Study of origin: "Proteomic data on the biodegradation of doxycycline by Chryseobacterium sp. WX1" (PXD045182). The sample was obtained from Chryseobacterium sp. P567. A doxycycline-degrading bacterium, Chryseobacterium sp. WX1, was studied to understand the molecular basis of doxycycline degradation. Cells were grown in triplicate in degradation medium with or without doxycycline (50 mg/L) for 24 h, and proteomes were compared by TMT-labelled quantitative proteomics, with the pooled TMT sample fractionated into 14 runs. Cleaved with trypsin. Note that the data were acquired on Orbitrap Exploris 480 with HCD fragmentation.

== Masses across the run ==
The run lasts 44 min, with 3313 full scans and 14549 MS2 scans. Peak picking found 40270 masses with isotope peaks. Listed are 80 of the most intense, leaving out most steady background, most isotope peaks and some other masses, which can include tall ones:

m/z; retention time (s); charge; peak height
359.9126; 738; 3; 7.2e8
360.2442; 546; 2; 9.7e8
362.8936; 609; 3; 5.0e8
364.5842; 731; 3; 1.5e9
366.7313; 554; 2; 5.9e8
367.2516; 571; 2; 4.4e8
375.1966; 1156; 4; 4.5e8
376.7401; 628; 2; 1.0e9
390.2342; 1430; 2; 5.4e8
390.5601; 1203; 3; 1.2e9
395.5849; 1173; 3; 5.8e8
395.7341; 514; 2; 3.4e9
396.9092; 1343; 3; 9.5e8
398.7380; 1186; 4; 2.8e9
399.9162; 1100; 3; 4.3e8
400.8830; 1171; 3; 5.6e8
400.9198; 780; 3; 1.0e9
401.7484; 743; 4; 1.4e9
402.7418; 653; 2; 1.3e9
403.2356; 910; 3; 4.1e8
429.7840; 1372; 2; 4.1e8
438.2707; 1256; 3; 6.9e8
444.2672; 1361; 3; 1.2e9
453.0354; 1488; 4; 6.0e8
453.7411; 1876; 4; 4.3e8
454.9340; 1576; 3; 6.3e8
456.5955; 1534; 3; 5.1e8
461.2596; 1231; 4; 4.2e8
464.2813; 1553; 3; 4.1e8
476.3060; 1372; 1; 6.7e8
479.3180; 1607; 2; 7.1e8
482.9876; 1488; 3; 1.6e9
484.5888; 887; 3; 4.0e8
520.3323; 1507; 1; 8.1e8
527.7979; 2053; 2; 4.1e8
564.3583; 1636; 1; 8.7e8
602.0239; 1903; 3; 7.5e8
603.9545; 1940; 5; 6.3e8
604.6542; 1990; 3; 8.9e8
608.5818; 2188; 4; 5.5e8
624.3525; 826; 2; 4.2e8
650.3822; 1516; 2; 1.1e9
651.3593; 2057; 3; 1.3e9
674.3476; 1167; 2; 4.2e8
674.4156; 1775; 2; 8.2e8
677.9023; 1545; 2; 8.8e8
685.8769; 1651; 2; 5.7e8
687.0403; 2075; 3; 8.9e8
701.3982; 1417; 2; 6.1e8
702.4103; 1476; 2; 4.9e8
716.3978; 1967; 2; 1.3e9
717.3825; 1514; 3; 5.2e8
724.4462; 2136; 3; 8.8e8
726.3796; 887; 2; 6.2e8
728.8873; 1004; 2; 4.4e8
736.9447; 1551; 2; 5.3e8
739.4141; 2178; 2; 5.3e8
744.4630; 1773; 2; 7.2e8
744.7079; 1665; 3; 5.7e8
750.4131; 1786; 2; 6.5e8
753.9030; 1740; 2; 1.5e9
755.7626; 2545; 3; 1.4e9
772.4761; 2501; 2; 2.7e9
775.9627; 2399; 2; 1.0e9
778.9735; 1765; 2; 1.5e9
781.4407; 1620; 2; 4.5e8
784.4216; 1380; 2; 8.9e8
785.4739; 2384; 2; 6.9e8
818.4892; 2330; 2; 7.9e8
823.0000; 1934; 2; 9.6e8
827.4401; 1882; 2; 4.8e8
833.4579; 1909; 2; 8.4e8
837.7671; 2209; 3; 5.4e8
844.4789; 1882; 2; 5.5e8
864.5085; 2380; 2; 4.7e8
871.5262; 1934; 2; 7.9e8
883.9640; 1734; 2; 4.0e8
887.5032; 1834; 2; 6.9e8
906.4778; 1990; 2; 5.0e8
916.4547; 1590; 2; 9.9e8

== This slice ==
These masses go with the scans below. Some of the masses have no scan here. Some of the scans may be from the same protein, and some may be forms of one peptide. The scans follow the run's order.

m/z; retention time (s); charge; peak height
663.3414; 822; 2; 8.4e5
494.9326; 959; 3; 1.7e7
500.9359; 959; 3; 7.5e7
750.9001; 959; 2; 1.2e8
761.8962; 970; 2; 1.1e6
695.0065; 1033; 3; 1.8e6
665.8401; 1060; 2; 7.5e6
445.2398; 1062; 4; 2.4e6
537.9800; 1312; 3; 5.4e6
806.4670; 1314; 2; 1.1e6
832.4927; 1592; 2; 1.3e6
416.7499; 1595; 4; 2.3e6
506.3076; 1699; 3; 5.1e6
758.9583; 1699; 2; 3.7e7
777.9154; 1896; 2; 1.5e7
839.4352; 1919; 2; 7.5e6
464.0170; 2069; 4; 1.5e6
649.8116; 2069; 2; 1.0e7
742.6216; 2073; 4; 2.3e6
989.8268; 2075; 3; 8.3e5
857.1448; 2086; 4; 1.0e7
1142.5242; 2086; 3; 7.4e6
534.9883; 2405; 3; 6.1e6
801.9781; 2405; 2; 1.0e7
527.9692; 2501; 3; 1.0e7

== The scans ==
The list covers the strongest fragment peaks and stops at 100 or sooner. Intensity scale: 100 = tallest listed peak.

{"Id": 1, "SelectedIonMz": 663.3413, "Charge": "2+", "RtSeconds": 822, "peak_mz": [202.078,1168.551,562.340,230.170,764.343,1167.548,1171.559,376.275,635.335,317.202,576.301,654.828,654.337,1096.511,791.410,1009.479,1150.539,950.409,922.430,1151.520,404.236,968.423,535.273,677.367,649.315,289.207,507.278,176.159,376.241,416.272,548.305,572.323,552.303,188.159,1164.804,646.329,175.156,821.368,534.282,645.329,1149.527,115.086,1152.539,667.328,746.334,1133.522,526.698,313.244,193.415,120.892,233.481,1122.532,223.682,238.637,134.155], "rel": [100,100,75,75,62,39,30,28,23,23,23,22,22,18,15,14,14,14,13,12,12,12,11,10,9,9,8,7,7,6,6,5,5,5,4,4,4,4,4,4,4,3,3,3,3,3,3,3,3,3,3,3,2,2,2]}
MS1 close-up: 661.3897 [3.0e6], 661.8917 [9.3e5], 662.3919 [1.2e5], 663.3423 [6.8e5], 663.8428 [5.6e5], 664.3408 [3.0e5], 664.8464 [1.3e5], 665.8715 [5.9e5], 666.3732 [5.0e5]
Top candidate: [TMT6plex]-SSMNDGEK[TMT6plex]
Match probability: 0.99
Protein: Adenosine kinase (EU348_09925, A0A411DMC6, Chryseobacterium indologenes)
Fragment assignments: [(562.340, "y3"), (230.170, "whole tag"), (764.343, "b5"), (376.275, "y1"), (317.202, "b1"), (654.828, "precursor-NH3²⁺"), (654.337, "precursor-H2O²⁺"), (791.410, "y5"), (1009.479, "y7"), (950.409, "b7"), (404.236, "b2"), (535.273, "b3"), (677.367, "y4"), (649.315, "b4"), (289.207, "a1"), (507.278, "a3"), (376.241, "a2"), (821.368, "b6"), (746.334, "b5-H2O")]

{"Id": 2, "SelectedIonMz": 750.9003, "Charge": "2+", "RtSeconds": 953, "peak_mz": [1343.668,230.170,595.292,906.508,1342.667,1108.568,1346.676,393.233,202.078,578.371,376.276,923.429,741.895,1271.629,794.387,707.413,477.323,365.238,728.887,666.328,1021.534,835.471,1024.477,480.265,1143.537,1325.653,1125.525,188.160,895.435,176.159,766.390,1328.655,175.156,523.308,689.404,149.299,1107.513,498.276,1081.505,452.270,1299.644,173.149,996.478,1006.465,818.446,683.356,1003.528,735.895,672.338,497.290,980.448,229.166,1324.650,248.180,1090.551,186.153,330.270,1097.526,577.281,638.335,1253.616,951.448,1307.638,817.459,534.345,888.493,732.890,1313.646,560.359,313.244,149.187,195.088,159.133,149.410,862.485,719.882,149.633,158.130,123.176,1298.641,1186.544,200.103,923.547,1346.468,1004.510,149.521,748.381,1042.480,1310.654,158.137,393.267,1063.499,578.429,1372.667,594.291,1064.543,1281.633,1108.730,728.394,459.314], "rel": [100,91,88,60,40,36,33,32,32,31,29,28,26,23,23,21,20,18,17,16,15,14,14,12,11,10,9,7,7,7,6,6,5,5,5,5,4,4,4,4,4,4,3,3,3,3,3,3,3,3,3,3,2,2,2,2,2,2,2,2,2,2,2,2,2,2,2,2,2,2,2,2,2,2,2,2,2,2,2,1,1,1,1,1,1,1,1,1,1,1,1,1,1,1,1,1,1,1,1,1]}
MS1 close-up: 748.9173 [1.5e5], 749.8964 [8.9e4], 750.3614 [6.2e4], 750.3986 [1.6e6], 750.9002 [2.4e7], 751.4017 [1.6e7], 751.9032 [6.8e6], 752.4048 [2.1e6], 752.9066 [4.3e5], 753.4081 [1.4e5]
Top candidate: [TMT6plex]-YSDAQETTK[TMT6plex]
Match probability: 0.99
Protein: Outer membrane protein transport protein (OMPP1/FadL/TodX) (EU348_03500, A0A411DIS5, Chryseobacterium indologenes)
Fragment assignments: [(230.170, "whole tag"), (595.292, "b3"), (906.508, "y6"), (1108.568, "y8"), (393.233, "b1"), (578.371, "y3"), (376.276, "y1"), (923.429, "b6"), (741.895, "precursor-H2O²⁺"), (794.387, "b5"), (707.413, "y4"), (477.323, "y2"), (365.238, "a1"), (666.328, "b4"), (1021.534, "y7"), (835.471, "y5"), (1024.477, "b7"), (480.265, "b2"), (1125.525, "b8"), (895.435, "a6"), (766.390, "a5"), (689.404, "y4-H2O"), (1107.513, "b8-H2O"), (452.270, "a2"), (996.478, "a7"), (1006.465, "b7-H2O"), (818.446, "y5-NH3"), (1003.528, "y7-H2O"), (1090.551, "y8-H2O"), (1097.526, "a8"), (577.281, "b3-H2O"), (638.335, "a4"), (817.459, "y5-H2O"), (888.493, "y6-H2O"), (560.359, "y3-H2O"), (200.103, "internal AQ"), (1004.510, "y7-NH3"), (459.314, "y2-H2O")]

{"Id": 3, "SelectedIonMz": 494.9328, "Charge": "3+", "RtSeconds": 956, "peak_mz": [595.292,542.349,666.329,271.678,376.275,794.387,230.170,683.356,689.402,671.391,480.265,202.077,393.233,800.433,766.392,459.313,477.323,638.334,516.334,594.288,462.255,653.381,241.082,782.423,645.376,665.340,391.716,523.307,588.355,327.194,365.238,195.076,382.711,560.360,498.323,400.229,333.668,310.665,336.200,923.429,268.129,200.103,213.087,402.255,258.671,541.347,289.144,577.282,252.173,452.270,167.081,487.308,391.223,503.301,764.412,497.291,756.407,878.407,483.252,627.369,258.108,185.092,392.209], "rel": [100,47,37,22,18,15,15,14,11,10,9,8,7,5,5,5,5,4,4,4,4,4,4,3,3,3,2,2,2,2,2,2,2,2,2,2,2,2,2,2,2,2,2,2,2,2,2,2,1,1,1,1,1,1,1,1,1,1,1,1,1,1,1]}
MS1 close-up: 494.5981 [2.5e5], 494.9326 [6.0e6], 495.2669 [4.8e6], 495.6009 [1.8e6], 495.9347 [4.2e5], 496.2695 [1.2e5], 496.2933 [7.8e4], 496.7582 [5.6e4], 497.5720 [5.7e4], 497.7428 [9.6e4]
Against scan 2, this peptide measures about 18.01 Da lighter. Recurring here: scan 2's b1, b2, b3, b4, b5, b6, y1 and y2. Shifted by that mass: that scan's y3 to 560.360, y4 to 689.402.
Top candidate: [TMT6plex]-YSDAQET[Dehydrated]TK[TMT6plex]
Match probability: 0.80
Next best: [TMT6plex]-YSDAQETT[Dehydrated]K[TMT6plex] (0.10)
Protein: Outer membrane protein transport protein (OMPP1/FadL/TodX) (EU348_03500, A0A411DIS5, Chryseobacterium indologenes)
Fragment assignments under the best match: [(595.292, "b3"), (542.349, "y3-H2O"), (666.329, "b4"), (271.678, "y3-H2O²⁺"), (376.275, "y1"), (794.387, "b5"), (230.170, "whole tag"), (689.402, "y4"), (671.391, "y4-H2O"), (480.265, "b2"), (393.233, "b1"), (800.433, "y5-NH3"), (766.392, "a5"), (459.313, "y2-H2O"), (477.323, "y2"), (638.334, "a4"), (462.255, "b2-H2O"), (365.238, "a1"), (195.076, "internal ET[Dehydrated]-H2O"), (560.360, "y3"), (400.229, "y5-H2O²⁺"), (336.200, "y4-H2O²⁺"), (923.429, "b6"), (200.103, "internal AQ"), (213.087, "internal ET[Dehydrated]"), (577.282, "b3-H2O"), (452.270, "a2"), (167.081, "internal T[Dehydrated]T-H2O"), (258.108, "internal QE"), (185.092, "internal T[Dehydrated]T")]

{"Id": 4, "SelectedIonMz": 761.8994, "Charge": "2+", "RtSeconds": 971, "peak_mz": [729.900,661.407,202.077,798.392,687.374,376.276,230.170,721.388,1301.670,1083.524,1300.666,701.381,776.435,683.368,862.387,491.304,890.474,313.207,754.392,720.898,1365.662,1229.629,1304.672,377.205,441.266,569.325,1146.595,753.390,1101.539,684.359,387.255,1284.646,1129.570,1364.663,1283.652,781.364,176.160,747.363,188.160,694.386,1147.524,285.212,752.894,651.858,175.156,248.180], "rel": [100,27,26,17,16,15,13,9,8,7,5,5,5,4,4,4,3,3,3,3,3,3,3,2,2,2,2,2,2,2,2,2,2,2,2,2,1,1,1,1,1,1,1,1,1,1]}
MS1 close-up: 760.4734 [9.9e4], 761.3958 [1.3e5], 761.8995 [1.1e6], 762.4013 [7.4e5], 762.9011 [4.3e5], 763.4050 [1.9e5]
Top candidate: [TMT6plex]-M[Oxidation]QQNN[Deamidated]GIDK[TMT6plex]
Match probability: 0.65
Next best: [TMT6plex]-M[Oxidation]QQNN[Deamidated]GLDK[TMT6plex] (0.35)
Protein: Membrane protein insertase YidC (yidC, A0A411DKB3, Chryseobacterium indologenes)
Fragment assignments under the best match: [(729.900, "precursor-CH4SO²⁺"), (661.407, "y4"), (798.392, "b5-CH4SO"), (376.276, "y1"), (230.170, "whole tag"), (1083.524, "b8-CH4SO"), (776.435, "y5"), (683.368, "b4-CH4SO"), (862.387, "b5"), (491.304, "y2"), (890.474, "y6"), (377.205, "b1"), (441.266, "b2-CH4SO"), (569.325, "b3-CH4SO"), (1146.595, "y8"), (753.390, "precursor-NH3²⁺"), (1129.570, "y8-NH3"), (747.363, "b4"), (1147.524, "b8"), (752.894, "precursor-H2O²⁺")]

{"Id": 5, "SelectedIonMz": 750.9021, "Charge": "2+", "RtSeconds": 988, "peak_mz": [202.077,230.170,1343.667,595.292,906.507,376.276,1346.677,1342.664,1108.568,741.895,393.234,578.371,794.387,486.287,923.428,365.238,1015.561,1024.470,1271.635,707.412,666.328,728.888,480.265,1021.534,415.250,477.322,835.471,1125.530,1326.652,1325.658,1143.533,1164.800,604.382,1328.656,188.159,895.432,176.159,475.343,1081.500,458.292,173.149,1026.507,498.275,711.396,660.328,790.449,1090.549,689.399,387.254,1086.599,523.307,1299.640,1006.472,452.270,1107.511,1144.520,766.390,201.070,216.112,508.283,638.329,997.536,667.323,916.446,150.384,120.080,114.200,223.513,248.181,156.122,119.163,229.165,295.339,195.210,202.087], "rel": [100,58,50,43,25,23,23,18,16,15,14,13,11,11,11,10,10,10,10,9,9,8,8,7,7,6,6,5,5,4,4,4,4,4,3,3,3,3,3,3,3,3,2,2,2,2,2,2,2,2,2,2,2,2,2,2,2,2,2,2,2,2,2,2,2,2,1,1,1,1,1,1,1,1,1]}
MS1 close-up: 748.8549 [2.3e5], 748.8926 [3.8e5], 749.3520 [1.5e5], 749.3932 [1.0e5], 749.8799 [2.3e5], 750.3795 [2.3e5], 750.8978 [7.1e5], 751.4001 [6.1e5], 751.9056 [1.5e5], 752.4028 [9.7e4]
The same precursor as scan 2. Shared peaks include scan 2's y1, y2, y3, y4, y5, y6, y7 and y8.
Top candidate: [TMT6plex]-YSDAQETTK[TMT6plex]
Match probability: 0.99
Protein: Outer membrane protein transport protein (OMPP1/FadL/TodX) (EU348_03500, A0A411DIS5, Chryseobacterium indologenes)
Fragment assignments: [(230.170, "whole tag"), (595.292, "b3"), (906.507, "y6"), (376.276, "y1"), (1108.568, "y8"), (741.895, "precursor-H2O²⁺"), (393.234, "b1"), (578.371, "y3"), (794.387, "b5"), (923.428, "b6"), (365.238, "a1"), (1024.470, "b7"), (707.412, "y4"), (666.328, "b4"), (480.265, "b2"), (1021.534, "y7"), (477.322, "y2"), (835.471, "y5"), (1125.530, "b8"), (895.432, "a6"), (1090.549, "y8-H2O"), (689.399, "y4-H2O"), (1006.472, "b7-H2O"), (452.270, "a2"), (1107.511, "b8-H2O"), (766.390, "a5"), (638.329, "a4")]

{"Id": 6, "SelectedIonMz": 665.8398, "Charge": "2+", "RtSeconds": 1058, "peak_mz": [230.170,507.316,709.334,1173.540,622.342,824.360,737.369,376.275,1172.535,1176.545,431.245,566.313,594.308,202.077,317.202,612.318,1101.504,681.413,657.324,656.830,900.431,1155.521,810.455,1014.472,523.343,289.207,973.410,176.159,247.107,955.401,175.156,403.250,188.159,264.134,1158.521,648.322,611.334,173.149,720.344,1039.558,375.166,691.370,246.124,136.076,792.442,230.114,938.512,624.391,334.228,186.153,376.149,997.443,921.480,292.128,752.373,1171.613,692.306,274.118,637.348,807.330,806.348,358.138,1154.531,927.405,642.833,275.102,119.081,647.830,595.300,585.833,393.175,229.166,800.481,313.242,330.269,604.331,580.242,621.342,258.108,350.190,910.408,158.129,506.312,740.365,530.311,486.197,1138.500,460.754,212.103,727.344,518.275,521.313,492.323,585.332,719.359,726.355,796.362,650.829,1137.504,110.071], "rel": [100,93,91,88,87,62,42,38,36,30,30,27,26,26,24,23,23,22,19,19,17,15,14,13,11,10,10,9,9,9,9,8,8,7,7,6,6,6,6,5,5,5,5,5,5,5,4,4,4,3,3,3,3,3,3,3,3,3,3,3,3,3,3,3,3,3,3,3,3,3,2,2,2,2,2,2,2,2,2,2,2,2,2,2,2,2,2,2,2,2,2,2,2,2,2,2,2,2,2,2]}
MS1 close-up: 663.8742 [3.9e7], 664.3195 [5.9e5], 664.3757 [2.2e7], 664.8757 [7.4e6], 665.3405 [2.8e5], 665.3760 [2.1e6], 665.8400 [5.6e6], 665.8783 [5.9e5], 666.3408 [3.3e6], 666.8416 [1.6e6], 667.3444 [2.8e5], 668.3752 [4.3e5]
Top candidate: [TMT6plex]-SNYN[Deamidated]DMK[TMT6plex]
Match probability: 0.99
Protein: Outer membrane protein transport protein (OMPP1/FadL/TodX) (EU348_03500, A0A411DIS5, Chryseobacterium indologenes)
Fragment assignments: [(230.170, "whole tag"), (507.316, "y2"), (709.334, "b4"), (622.342, "y3"), (824.360, "b5"), (737.369, "y4"), (376.275, "y1"), (431.245, "b2"), (566.313, "a3"), (594.308, "b3"), (317.202, "b1"), (657.324, "precursor-NH3²⁺"), (656.830, "precursor-H2O²⁺"), (900.431, "y5"), (1014.472, "y6"), (289.207, "a1"), (955.401, "b6"), (403.250, "a2"), (720.344, "y4-NH3"), (136.076, "imm(Y)"), (997.443, "y6-NH3"), (692.306, "b4-NH3"), (807.330, "b5-NH3"), (806.348, "b5-H2O"), (927.405, "a6"), (604.331, "y3-H2O"), (719.359, "y4-H2O"), (796.362, "a5")]

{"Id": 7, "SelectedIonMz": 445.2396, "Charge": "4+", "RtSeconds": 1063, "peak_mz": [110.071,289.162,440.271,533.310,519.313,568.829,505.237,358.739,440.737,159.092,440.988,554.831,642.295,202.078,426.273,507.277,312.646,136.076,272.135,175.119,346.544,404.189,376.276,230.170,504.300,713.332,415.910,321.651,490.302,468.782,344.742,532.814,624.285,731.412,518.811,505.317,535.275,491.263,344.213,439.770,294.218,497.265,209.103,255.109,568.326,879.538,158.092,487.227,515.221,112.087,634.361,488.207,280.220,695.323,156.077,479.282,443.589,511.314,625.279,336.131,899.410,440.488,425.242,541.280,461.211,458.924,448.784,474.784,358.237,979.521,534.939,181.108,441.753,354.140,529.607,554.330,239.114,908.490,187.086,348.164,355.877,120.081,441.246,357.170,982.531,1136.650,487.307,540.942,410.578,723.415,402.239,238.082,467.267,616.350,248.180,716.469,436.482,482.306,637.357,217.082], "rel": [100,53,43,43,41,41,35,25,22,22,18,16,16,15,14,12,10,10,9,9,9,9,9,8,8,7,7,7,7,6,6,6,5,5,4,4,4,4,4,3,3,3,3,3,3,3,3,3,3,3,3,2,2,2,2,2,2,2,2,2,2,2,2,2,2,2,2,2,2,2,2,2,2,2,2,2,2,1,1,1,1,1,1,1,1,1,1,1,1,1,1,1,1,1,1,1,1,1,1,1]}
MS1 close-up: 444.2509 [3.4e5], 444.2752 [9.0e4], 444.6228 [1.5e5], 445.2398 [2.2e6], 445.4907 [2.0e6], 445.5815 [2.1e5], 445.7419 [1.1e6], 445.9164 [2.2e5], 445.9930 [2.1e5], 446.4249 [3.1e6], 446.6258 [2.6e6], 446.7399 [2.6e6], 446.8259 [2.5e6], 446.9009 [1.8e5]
Top candidate: [TMT6plex]-K[TMT6plex]EYWAHTDNR
Match probability: 0.99
Protein: Nuclear transport factor 2 family protein (EU348_14720, A0A411DPW7, Chryseobacterium indologenes)
Fragment assignments: [(110.071, "imm(H)"), (289.162, "y2"), (440.271, "b3²⁺"), (533.310, "b4²⁺"), (568.829, "b5²⁺"), (505.237, "y4"), (358.739, "b2²⁺"), (440.737, "precursor-H2O⁴⁺"), (159.092, "imm(W)"), (440.988, "precursor-NH3⁴⁺"), (642.295, "y5"), (312.646, "y5-H2O²⁺"), (136.076, "imm(Y)"), (272.135, "y2-NH3"), (175.119, "y1"), (404.189, "y3"), (230.170, "whole tag"), (713.332, "y6"), (321.651, "y5²⁺"), (624.285, "y5-H2O"), (535.275, "b9³⁺"), (294.218, "b1²⁺"), (497.265, "b8³⁺"), (209.103, "internal AH"), (879.538, "b3"), (158.092, "y1-NH3"), (487.227, "y4-H2O"), (112.087, "imm(R-NH3)"), (488.207, "y4-NH3"), (695.323, "y6-H2O"), (336.131, "internal HTD-H2O"), (899.410, "y7"), (425.242, "b6³⁺"), (458.924, "b7³⁺"), (181.108, "internal AH-CO"), (354.140, "internal HTD"), (239.114, "internal HT"), (348.164, "y6-H2O²⁺"), (357.170, "y6²⁺"), (1136.650, "b5"), (716.469, "b2"), (637.357, "b6²⁺"), (217.082, "internal TD")]

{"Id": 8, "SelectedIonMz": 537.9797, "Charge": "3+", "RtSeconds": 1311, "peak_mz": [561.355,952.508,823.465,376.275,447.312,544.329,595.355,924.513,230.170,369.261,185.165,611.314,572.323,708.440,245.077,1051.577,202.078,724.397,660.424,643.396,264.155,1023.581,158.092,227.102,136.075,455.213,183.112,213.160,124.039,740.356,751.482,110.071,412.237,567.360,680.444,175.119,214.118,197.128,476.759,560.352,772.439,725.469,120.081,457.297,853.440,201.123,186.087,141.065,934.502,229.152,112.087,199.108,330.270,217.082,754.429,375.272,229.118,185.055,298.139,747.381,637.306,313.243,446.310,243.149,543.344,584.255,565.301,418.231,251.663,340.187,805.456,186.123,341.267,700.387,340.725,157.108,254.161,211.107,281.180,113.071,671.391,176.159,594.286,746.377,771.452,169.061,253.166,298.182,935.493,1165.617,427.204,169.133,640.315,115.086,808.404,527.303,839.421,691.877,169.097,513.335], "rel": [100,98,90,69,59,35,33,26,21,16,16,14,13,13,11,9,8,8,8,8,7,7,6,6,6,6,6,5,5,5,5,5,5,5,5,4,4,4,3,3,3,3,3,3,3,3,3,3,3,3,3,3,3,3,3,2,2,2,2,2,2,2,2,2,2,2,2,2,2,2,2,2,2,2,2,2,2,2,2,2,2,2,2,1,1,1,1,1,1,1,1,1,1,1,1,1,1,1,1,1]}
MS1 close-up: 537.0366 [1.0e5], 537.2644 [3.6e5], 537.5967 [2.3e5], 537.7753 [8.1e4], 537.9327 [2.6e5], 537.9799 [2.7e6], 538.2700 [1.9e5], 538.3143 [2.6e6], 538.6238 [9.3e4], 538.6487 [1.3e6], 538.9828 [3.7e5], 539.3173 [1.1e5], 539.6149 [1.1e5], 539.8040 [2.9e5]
Top candidate: VIRPEIDEVNAK[TMT6plex]
Match probability: 0.99
Protein: Membrane protein insertase YidC (yidC, A0A411DKB3, Chryseobacterium indologenes)
Fragment assignments: [(561.355, "y3"), (952.508, "b8"), (823.465, "b7"), (376.275, "y1"), (447.312, "y2"), (544.329, "y3-NH3"), (595.355, "b5"), (924.513, "a8"), (230.170, "whole tag"), (369.261, "b3"), (185.165, "a2"), (708.440, "b6"), (245.077, "internal DE"), (1051.577, "b9"), (660.424, "y4"), (643.396, "y4-NH3"), (1023.581, "a9"), (158.092, "internal NA-CO"), (227.102, "internal PE"), (455.213, "internal PEID"), (213.160, "b2"), (412.237, "b7²⁺"), (567.360, "a5"), (680.444, "a6"), (214.118, "internal VN"), (476.759, "b8²⁺"), (772.439, "y5-NH3"), (201.123, "internal ID-CO"), (186.087, "internal NA"), (934.502, "b8-H2O"), (112.087, "imm(R-NH3)"), (199.108, "internal PE-CO"), (217.082, "internal DE-CO"), (229.118, "internal ID"), (543.344, "y3-H2O"), (584.255, "internal PEIDE"), (565.301, "y8-NH3²⁺"), (340.187, "internal PEI"), (805.456, "b7-H2O"), (186.123, "internal VN-CO"), (341.267, "a3"), (700.387, "y10²⁺"), (254.161, "internal RP"), (281.180, "y3²⁺"), (771.452, "y5-H2O"), (298.182, "b5²⁺"), (1165.617, "b10"), (691.877, "y10-NH3²⁺")]

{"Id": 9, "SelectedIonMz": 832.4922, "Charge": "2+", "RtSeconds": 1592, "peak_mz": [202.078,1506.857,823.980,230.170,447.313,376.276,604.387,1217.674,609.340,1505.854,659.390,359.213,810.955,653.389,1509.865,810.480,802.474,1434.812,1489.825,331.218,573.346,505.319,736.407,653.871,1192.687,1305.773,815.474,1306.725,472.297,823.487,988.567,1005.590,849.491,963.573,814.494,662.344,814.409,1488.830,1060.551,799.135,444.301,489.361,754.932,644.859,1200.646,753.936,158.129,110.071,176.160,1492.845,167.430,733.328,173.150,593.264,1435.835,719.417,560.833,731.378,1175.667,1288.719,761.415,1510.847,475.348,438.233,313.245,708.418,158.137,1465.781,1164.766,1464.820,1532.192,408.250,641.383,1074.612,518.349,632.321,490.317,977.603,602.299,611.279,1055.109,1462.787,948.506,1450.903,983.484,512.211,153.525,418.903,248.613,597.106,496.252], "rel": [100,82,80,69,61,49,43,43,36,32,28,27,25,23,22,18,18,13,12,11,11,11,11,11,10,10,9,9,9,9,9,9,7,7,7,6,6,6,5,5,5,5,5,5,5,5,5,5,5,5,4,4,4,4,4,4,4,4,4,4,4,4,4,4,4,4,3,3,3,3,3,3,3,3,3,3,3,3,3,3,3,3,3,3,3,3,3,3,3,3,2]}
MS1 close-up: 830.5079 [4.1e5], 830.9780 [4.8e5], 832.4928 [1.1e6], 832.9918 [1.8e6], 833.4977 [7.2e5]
Top candidate: [TMT6plex]-EITYLRPDAK[TMT6plex]
Match probability: 0.99
Protein: S-adenosylmethionine synthase (metK, A0A411DNV9, Chryseobacterium indologenes)
Fragment assignments: [(823.980, "precursor-NH3²⁺"), (230.170, "whole tag"), (447.313, "y2"), (376.276, "y1"), (1217.674, "b8"), (609.340, "b8²⁺"), (659.390, "y4"), (359.213, "b1"), (653.389, "y9²⁺"), (331.218, "a1"), (573.346, "b3"), (736.407, "b4"), (1192.687, "y8"), (1305.773, "y9"), (472.297, "b2"), (823.487, "precursor-H2O²⁺"), (988.567, "b6-NH3"), (1005.590, "b6"), (849.491, "b5"), (444.301, "a2"), (644.859, "b9²⁺"), (1200.646, "b8-NH3"), (1175.667, "y8-NH3"), (1288.719, "b9"), (408.250, "y5²⁺"), (641.383, "y4-H2O"), (1074.612, "y7-NH3"), (977.603, "a6")]

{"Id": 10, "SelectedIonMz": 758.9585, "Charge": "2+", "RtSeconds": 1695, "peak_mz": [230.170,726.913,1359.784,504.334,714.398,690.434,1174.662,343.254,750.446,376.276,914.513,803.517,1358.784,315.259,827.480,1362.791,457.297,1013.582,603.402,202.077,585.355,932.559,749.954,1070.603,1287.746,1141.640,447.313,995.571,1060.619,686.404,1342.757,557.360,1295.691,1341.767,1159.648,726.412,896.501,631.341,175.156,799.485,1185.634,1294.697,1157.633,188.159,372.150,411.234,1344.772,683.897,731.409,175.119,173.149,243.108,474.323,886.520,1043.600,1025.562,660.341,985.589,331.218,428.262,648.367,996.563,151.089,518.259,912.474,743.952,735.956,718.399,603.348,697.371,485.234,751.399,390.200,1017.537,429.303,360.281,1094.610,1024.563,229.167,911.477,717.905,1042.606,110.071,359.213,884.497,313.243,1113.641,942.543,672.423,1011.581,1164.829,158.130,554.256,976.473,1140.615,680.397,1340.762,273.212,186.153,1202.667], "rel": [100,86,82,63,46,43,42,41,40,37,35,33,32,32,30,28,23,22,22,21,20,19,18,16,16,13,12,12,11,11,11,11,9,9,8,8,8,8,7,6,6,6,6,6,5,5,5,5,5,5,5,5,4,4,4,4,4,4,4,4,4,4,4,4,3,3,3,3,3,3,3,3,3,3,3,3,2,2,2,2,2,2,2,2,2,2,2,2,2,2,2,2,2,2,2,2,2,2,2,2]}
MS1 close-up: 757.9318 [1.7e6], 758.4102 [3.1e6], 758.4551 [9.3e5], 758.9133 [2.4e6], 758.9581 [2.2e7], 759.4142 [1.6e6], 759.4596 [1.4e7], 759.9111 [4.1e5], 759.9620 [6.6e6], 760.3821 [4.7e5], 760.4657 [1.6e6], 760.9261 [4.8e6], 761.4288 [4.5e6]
Top candidate: [TMT6plex]-INQELSVGAK[TMT6plex]
Match probability: 0.99
Protein: Outer membrane protein transport protein (OMPP1/FadL/TodX) (EU348_03500, A0A411DIS5, Chryseobacterium indologenes)
Fragment assignments: [(230.170, "whole tag"), (504.334, "y3"), (714.398, "b4"), (690.434, "y5"), (1174.662, "y9"), (343.254, "b1"), (750.446, "precursor-NH3²⁺"), (376.276, "y1"), (914.513, "b6"), (803.517, "y6"), (315.259, "a1"), (827.480, "b5"), (457.297, "b2"), (1013.582, "b7"), (603.402, "y4"), (585.355, "b3"), (932.559, "y7"), (749.954, "precursor-H2O²⁺"), (1070.603, "b8"), (1141.640, "b9"), (447.313, "y2"), (995.571, "b7-H2O"), (1060.619, "y8"), (686.404, "a4"), (557.360, "a3"), (896.501, "b6-H2O"), (799.485, "a5"), (1157.633, "y9-NH3"), (372.150, "internal NQE"), (243.108, "internal NQ"), (886.520, "a6"), (1043.600, "y8-NH3"), (985.589, "a7"), (996.563, "b7-NH3"), (697.371, "b4-NH3"), (485.234, "internal NQEL"), (429.303, "a2"), (1042.606, "y8-H2O"), (1113.641, "a9"), (672.423, "y5-H2O")]

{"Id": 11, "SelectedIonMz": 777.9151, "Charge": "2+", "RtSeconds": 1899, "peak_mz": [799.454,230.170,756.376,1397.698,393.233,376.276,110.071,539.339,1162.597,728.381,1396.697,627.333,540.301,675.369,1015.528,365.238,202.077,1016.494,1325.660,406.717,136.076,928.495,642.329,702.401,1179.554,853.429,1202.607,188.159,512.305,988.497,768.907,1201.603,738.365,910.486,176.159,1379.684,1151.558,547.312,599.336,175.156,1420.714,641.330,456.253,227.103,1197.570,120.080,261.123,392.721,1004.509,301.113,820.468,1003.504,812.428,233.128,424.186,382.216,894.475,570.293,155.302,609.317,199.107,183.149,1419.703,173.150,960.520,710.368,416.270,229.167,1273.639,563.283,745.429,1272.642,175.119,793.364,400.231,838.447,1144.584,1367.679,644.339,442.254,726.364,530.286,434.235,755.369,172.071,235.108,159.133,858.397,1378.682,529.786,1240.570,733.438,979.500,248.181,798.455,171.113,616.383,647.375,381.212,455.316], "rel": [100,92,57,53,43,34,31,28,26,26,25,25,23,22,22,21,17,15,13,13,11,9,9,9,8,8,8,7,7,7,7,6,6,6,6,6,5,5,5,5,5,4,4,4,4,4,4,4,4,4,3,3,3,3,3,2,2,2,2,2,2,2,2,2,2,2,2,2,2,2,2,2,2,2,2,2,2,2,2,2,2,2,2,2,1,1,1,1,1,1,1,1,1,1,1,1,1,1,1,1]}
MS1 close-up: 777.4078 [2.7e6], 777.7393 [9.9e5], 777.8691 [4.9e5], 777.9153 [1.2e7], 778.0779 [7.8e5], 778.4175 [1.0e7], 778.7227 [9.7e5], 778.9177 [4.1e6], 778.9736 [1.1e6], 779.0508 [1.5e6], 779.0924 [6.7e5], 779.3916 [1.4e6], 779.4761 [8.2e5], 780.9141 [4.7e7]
Top candidate: [TMT6plex]-YFSEPYYK[TMT6plex]
Match probability: 0.99
Protein: Uncharacterized protein (EU348_07130, A0A411DKS0, Chryseobacterium indologenes)
Fragment assignments: [(799.454, "y4"), (230.170, "whole tag"), (756.376, "b4"), (393.233, "b1"), (376.276, "y1"), (539.339, "y2"), (1162.597, "y7"), (728.381, "a4"), (627.333, "b3"), (540.301, "b2"), (1015.528, "y6"), (365.238, "a1"), (1016.494, "b6"), (136.076, "imm(Y)"), (928.495, "y5"), (702.401, "y3"), (1179.554, "b7"), (853.429, "b5"), (512.305, "a2"), (988.497, "a6"), (768.907, "precursor-H2O²⁺"), (738.365, "b4-H2O"), (910.486, "y5-H2O"), (1151.558, "a7"), (599.336, "a3"), (227.103, "internal EP"), (120.080, "imm(F)"), (261.123, "internal PY"), (233.128, "internal PY-CO"), (424.186, "internal PYY"), (609.317, "b3-H2O"), (199.107, "internal EP-CO"), (400.231, "y4²⁺"), (1144.584, "y7-H2O"), (235.108, "internal FS")]

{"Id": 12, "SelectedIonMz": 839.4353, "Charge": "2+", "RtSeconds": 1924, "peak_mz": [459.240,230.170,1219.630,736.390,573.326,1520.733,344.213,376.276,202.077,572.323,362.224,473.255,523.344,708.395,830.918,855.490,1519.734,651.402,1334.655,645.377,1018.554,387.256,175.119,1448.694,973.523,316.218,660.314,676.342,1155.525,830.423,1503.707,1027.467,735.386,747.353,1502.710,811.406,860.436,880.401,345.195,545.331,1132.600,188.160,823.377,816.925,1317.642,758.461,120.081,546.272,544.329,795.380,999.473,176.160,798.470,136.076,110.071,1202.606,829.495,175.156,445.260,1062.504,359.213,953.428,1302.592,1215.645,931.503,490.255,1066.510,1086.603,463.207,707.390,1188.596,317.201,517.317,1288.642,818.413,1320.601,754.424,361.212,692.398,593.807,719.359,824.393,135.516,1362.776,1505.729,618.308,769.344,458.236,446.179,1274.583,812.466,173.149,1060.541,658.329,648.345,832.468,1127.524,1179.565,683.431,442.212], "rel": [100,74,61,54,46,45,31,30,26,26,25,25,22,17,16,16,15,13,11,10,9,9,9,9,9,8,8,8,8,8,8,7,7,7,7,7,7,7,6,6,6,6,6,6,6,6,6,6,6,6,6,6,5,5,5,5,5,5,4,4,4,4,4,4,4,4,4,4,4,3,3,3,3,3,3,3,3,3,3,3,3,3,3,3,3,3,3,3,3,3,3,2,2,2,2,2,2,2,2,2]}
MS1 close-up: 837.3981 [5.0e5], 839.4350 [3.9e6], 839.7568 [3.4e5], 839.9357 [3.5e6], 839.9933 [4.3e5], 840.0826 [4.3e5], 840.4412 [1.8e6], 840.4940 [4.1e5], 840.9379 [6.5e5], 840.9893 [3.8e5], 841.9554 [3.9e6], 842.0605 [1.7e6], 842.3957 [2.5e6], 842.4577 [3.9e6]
Top candidate: [TMT6plex]-NN[Deamidated]SNYGFQFK[TMT6plex]
Match probability: 0.99
Protein: Membrane protein insertase YidC (yidC, A0A411DKB3, Chryseobacterium indologenes)
Fragment assignments: [(459.240, "b2"), (230.170, "whole tag"), (1219.630, "y8"), (344.213, "b1"), (376.276, "y1"), (523.344, "y2"), (830.918, "precursor-NH3²⁺"), (855.490, "y5"), (651.402, "y3"), (1334.655, "y9"), (1018.554, "y6"), (316.218, "a1"), (660.314, "b4"), (1155.525, "b8"), (830.423, "precursor-H2O²⁺"), (1027.467, "b7"), (880.401, "b6"), (1132.600, "y7"), (823.377, "b5"), (120.081, "imm(F)"), (546.272, "b3"), (795.380, "a5"), (999.473, "a7"), (798.470, "y4"), (136.076, "imm(Y)"), (1202.606, "y8-NH3"), (1302.592, "b9"), (1127.524, "a8"), (442.212, "b2-NH3")]

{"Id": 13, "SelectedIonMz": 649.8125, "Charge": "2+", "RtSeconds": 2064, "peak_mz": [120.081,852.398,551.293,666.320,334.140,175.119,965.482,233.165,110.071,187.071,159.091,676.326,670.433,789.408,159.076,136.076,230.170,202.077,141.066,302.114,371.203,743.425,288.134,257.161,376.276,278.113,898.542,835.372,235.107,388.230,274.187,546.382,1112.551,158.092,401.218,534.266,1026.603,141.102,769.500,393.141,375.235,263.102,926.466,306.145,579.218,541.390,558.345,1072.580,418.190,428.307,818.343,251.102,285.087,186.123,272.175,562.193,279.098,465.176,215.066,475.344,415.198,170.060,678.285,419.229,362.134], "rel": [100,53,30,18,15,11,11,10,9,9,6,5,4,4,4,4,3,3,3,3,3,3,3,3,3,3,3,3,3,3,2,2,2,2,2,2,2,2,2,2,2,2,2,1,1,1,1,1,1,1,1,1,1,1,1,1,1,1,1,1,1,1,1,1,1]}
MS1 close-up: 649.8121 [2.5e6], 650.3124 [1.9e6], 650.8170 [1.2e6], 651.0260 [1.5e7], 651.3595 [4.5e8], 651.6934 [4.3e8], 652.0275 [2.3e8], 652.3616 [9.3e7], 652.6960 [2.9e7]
Top candidate: ADFIWDYNVR
Match probability: 0.99
Protein: Membrane protein insertase YidC (yidC, A0A411DKB3, Chryseobacterium indologenes)
Fragment assignments: [(120.081, "imm(F)"), (852.398, "y6"), (551.293, "y4"), (666.320, "y5"), (334.140, "b3"), (175.119, "y1"), (965.482, "y7"), (187.071, "b2"), (159.091, "imm(W)"), (159.076, "a2"), (136.076, "imm(Y)"), (302.114, "internal WD"), (371.203, "y3-NH3"), (257.161, "y2-NH3"), (278.113, "internal YN"), (835.372, "y6-NH3"), (235.107, "internal DF-CO"), (388.230, "y3"), (274.187, "y2"), (1112.551, "y8"), (158.092, "y1-NH3"), (534.266, "y4-NH3"), (393.141, "internal DYN"), (263.102, "internal DF"), (306.145, "a3"), (579.218, "internal WDYN"), (418.190, "y6-NH3²⁺"), (251.102, "internal DY-CO"), (279.098, "internal DY"), (465.176, "internal WDY"), (415.198, "internal IWD")]

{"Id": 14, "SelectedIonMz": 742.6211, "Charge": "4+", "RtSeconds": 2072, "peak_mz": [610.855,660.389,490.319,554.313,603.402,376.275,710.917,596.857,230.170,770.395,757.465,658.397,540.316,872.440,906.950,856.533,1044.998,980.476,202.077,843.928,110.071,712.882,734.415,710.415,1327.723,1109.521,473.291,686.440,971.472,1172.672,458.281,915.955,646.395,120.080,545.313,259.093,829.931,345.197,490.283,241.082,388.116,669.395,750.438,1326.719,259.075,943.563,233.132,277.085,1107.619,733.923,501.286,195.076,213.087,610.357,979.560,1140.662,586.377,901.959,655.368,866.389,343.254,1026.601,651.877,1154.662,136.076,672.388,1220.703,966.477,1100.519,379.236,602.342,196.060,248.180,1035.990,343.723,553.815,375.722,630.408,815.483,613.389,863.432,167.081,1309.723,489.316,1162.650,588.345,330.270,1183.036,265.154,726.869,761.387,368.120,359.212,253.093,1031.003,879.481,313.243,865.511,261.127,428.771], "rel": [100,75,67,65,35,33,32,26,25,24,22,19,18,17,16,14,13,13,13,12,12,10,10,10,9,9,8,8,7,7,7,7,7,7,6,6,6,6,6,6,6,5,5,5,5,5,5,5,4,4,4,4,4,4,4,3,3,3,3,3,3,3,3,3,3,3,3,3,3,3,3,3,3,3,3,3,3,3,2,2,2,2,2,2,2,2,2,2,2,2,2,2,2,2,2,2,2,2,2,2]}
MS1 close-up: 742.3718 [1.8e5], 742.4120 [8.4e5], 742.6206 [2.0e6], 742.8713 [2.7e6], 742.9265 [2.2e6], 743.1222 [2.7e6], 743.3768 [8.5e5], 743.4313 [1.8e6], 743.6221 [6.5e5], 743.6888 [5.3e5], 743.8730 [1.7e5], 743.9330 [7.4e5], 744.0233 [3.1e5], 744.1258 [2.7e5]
Top candidate: [TMT6plex]-IDSIVVSTQHDDFGSEEEM[Oxidation]LNK[TMT6plex]
Match probability: 0.99
Protein: a variant or close relative of S-adenosylmethionine synthase (metK, A0A411DNV9, Chryseobacterium indologenes)
Fragment assignments: [(490.319, "y2"), (603.402, "y3"), (376.275, "y1"), (230.170, "whole tag"), (770.395, "b12²⁺"), (757.465, "b5"), (658.397, "b4"), (872.440, "b14²⁺"), (906.950, "b15-H2O²⁺"), (856.533, "b6"), (1044.998, "b17²⁺"), (980.476, "b16²⁺"), (843.928, "b13²⁺"), (110.071, "imm(H)"), (712.882, "b11²⁺"), (1109.521, "b18²⁺"), (473.291, "y2-NH3"), (686.440, "y4-CH4SO"), (971.472, "b16-H2O²⁺"), (1172.672, "b9"), (458.281, "b2"), (915.955, "b15²⁺"), (120.080, "imm(F)"), (545.313, "b3"), (259.093, "internal EE"), (241.082, "internal EE-H2O"), (750.438, "y4"), (259.075, "internal EM[Oxidation]-H2O"), (943.563, "b7"), (233.132, "internal M[Oxidation]L-CO"), (277.085, "internal EM[Oxidation]"), (586.377, "y3-NH3"), (655.368, "b10²⁺"), (343.254, "b1"), (1026.601, "b8-H2O"), (1154.662, "b9-H2O"), (1100.519, "b18-H2O²⁺"), (1035.990, "b17-H2O²⁺"), (343.723, "y4-CH4SO²⁺"), (375.722, "y4²⁺"), (815.483, "y5-CH4SO"), (863.432, "b14-H2O²⁺"), (1309.723, "b10"), (1183.036, "b19²⁺"), (761.387, "b12-H2O²⁺"), (368.120, "internal HDD"), (253.093, "internal HD"), (879.481, "y5"), (261.127, "internal M[Oxidation]L")]

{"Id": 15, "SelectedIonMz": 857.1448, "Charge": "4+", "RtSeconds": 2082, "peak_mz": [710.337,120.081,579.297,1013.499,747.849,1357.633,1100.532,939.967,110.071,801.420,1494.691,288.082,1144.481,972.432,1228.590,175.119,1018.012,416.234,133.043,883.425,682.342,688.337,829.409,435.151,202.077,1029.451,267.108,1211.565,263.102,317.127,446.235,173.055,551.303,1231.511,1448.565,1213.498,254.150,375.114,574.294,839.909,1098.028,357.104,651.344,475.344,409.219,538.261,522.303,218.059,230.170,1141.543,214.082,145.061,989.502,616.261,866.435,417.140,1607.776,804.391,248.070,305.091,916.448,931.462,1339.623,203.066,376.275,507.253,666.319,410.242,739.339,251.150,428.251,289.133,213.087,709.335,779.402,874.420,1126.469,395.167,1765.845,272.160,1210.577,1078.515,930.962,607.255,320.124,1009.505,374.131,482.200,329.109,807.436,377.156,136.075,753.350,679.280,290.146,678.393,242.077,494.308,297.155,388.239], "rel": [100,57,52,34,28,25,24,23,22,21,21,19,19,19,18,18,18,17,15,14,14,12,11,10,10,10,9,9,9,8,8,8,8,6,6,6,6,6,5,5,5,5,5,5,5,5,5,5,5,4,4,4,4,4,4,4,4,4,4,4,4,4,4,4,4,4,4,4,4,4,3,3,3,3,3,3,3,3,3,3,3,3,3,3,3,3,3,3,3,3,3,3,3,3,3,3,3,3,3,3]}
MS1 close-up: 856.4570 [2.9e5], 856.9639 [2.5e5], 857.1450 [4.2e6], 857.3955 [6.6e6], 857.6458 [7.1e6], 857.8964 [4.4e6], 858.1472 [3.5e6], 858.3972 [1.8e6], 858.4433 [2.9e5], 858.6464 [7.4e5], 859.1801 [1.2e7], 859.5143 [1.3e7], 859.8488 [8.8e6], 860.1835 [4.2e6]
Top candidate: [TMT6plex]-GEYMFN[Deamidated]GDSC[Carbamidomethyl]GVISAIHEQSPDINQGVDR
Match probability: 0.98
Protein: S-adenosylmethionine synthase (metK, A0A411DNV9, Chryseobacterium indologenes)
Fragment assignments: [(710.337, "b4"), (120.081, "imm(F)"), (579.297, "b3"), (1013.499, "y9"), (747.849, "y13²⁺"), (1357.633, "y12"), (1100.532, "y10"), (939.967, "y17²⁺"), (110.071, "imm(H)"), (801.420, "y7"), (1494.691, "y13"), (288.082, "internal N[Deamidated]GD"), (1144.481, "b8"), (972.432, "b6"), (1228.590, "y11"), (175.119, "y1"), (1018.012, "y19²⁺"), (416.234, "b2"), (133.043, "imm(C(cam))"), (883.425, "y16²⁺"), (682.342, "a4"), (688.337, "y6"), (435.151, "internal FN[Deamidated]GD"), (1029.451, "b7"), (267.108, "internal HE"), (1211.565, "y11-NH3"), (263.102, "internal FN[Deamidated]"), (317.127, "internal C[Carbamidomethyl]GV"), (446.235, "y4"), (173.055, "internal N[Deamidated]G"), (551.303, "a3"), (1231.511, "b9"), (1448.565, "b11"), (1213.498, "b9-H2O"), (254.150, "internal ISA-H2O"), (375.114, "internal N[Deamidated]GDS"), (574.294, "y5"), (839.909, "y15²⁺"), (1098.028, "y20²⁺"), (409.219, "internal SAIH"), (218.059, "internal C[Carbamidomethyl]G"), (230.170, "whole tag"), (1141.543, "y21²⁺"), (145.061, "internal N[Deamidated]G-CO"), (989.502, "y18²⁺"), (1607.776, "y14"), (804.391, "y14²⁺"), (248.070, "internal SC[Carbamidomethyl]"), (305.091, "internal SC[Carbamidomethyl]G"), (916.448, "y8"), (931.462, "y17-NH3²⁺"), (1339.623, "y12-H2O"), (203.066, "internal DS"), (507.253, "y9²⁺"), (739.339, "y13-NH3²⁺"), (251.150, "internal IH"), (213.087, "internal PD"), (874.420, "y16-H2O²⁺"), (1126.469, "b8-H2O"), (395.167, "internal HEQ"), (1765.845, "y16"), (272.160, "internal ISA"), (1210.577, "y11-H2O"), (930.962, "y17-H2O²⁺"), (320.124, "internal FN[Deamidated]G"), (1009.505, "y19-NH3²⁺"), (482.200, "internal HEQS"), (377.156, "internal HEQ-H2O"), (136.075, "imm(Y)"), (290.146, "y2"), (388.239, "a2")]

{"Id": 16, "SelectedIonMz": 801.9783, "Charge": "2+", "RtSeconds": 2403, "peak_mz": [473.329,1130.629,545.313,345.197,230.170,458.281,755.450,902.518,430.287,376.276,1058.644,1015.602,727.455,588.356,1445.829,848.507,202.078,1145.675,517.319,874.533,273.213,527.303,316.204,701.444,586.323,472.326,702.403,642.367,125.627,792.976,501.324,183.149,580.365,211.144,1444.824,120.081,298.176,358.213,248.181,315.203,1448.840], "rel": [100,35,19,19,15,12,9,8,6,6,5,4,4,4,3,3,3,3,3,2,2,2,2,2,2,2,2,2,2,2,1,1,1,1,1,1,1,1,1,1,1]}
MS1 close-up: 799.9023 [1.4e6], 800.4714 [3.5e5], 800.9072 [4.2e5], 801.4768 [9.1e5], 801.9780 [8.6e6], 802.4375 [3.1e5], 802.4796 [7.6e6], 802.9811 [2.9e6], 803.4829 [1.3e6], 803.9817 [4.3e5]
Top candidate: [TMT6plex]-DISPIFLDPK[TMT6plex]
Match probability: 0.99
Protein: Adenine phosphoribosyltransferase (apt, A0A5R9PY00, Chryseobacterium indologenes)
Fragment assignments: [(473.329, "y2"), (1130.629, "b8"), (545.313, "b3"), (345.197, "b1"), (230.170, "whole tag"), (458.281, "b2"), (755.450, "b5"), (902.518, "b6"), (430.287, "a2"), (376.276, "y1"), (1058.644, "y7"), (1015.602, "b7"), (727.455, "a5"), (588.356, "y3"), (848.507, "y5"), (1145.675, "y8"), (517.319, "a3"), (527.303, "b3-H2O"), (701.444, "y4"), (586.323, "internal PIFLD"), (642.367, "b4"), (792.976, "precursor-H2O²⁺"), (183.149, "internal PI-CO"), (211.144, "internal PI"), (120.081, "imm(F)"), (298.176, "internal ISP"), (358.213, "internal PIF")]

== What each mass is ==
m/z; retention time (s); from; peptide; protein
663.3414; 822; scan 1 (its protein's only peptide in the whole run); [TMT6plex]-SSMNDGEK[TMT6plex]; Adenosine kinase (A0A411DMC6) (rests on one peptide)
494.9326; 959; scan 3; [TMT6plex]-YSDAQET[Dehydrated]TK[TMT6plex] (site uncertain); Outer membrane protein transport protein (OMPP1/FadL/TodX) (A0A411DIS5)
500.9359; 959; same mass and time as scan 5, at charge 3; [TMT6plex]-YSDAQETTK[TMT6plex]; Outer membrane protein transport protein (OMPP1/FadL/TodX) (A0A411DIS5)
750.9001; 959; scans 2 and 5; [TMT6plex]-YSDAQETTK[TMT6plex]; Outer membrane protein transport protein (OMPP1/FadL/TodX) (A0A411DIS5)
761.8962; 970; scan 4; [TMT6plex]-M[Oxidation]QQNN[Deamidated]GIDK[TMT6plex] (I or L uncertain); yidC
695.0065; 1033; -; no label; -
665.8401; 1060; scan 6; [TMT6plex]-SNYN[Deamidated]DMK[TMT6plex]; Outer membrane protein transport protein (OMPP1/FadL/TodX) (A0A411DIS5)
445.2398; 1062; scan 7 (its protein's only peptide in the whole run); [TMT6plex]-K[TMT6plex]EYWAHTDNR; Nuclear transport factor 2 family protein (A0A411DPW7) (rests on one peptide)
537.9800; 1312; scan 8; VIRPEIDEVNAK[TMT6plex]; yidC
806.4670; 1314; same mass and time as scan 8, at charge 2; VIRPEIDEVNAK[TMT6plex]; yidC
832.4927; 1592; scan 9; [TMT6plex]-EITYLRPDAK[TMT6plex]; metK
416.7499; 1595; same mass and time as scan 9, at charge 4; [TMT6plex]-EITYLRPDAK[TMT6plex]; metK
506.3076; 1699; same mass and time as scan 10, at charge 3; [TMT6plex]-INQELSVGAK[TMT6plex]; Outer membrane protein transport protein (OMPP1/FadL/TodX) (A0A411DIS5)
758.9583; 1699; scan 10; [TMT6plex]-INQELSVGAK[TMT6plex]; Outer membrane protein transport protein (OMPP1/FadL/TodX) (A0A411DIS5)
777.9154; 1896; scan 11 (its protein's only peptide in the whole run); [TMT6plex]-YFSEPYYK[TMT6plex]; Uncharacterized protein (A0A411DKS0) (rests on one peptide)
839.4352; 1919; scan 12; [TMT6plex]-NN[Deamidated]SNYGFQFK[TMT6plex]; yidC
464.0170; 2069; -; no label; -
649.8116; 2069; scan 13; ADFIWDYNVR; yidC
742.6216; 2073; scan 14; [TMT6plex]-IDSIVVSTQHDDFGSEEEM[Oxidation]LNK[TMT6plex]; a variant or close relative of metK
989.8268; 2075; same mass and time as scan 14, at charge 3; [TMT6plex]-IDSIVVSTQHDDFGSEEEM[Oxidation]LNK[TMT6plex]; a variant or close relative of metK
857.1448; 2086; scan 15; [TMT6plex]-GEYMFN[Deamidated]GDSC[Carbamidomethyl]GVISAIHEQSPDINQGVDR; metK
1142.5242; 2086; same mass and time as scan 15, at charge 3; [TMT6plex]-GEYMFN[Deamidated]GDSC[Carbamidomethyl]GVISAIHEQSPDINQGVDR; metK
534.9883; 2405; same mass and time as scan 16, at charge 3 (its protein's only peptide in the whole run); [TMT6plex]-DISPIFLDPK[TMT6plex]; apt (rests on one peptide)
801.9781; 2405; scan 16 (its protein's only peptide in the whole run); [TMT6plex]-DISPIFLDPK[TMT6plex]; apt (rests on one peptide)
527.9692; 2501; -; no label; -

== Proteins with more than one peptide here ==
- Scans 2, 3, 5, 6 and 10: 3 peptides of Outer membrane protein transport protein (OMPP1/FadL/TodX) (EU348_03500, A0A411DIS5, Chryseobacterium indologenes). These scans cover residues 89-95, 166-175 and 260-268 of its 437 residues.
- Scans 4, 8, 12 and 13: 4 peptides of Membrane protein insertase YidC (yidC, A0A411DKB3, Chryseobacterium indologenes). These scans cover residues 1-9, 119-128, 192-201 and 380-391 of its 599 residues.
- Scans 9, 14 and 15: 3 peptides of S-adenosylmethionine synthase (metK, A0A411DNV9, Chryseobacterium indologenes) or of its close relatives.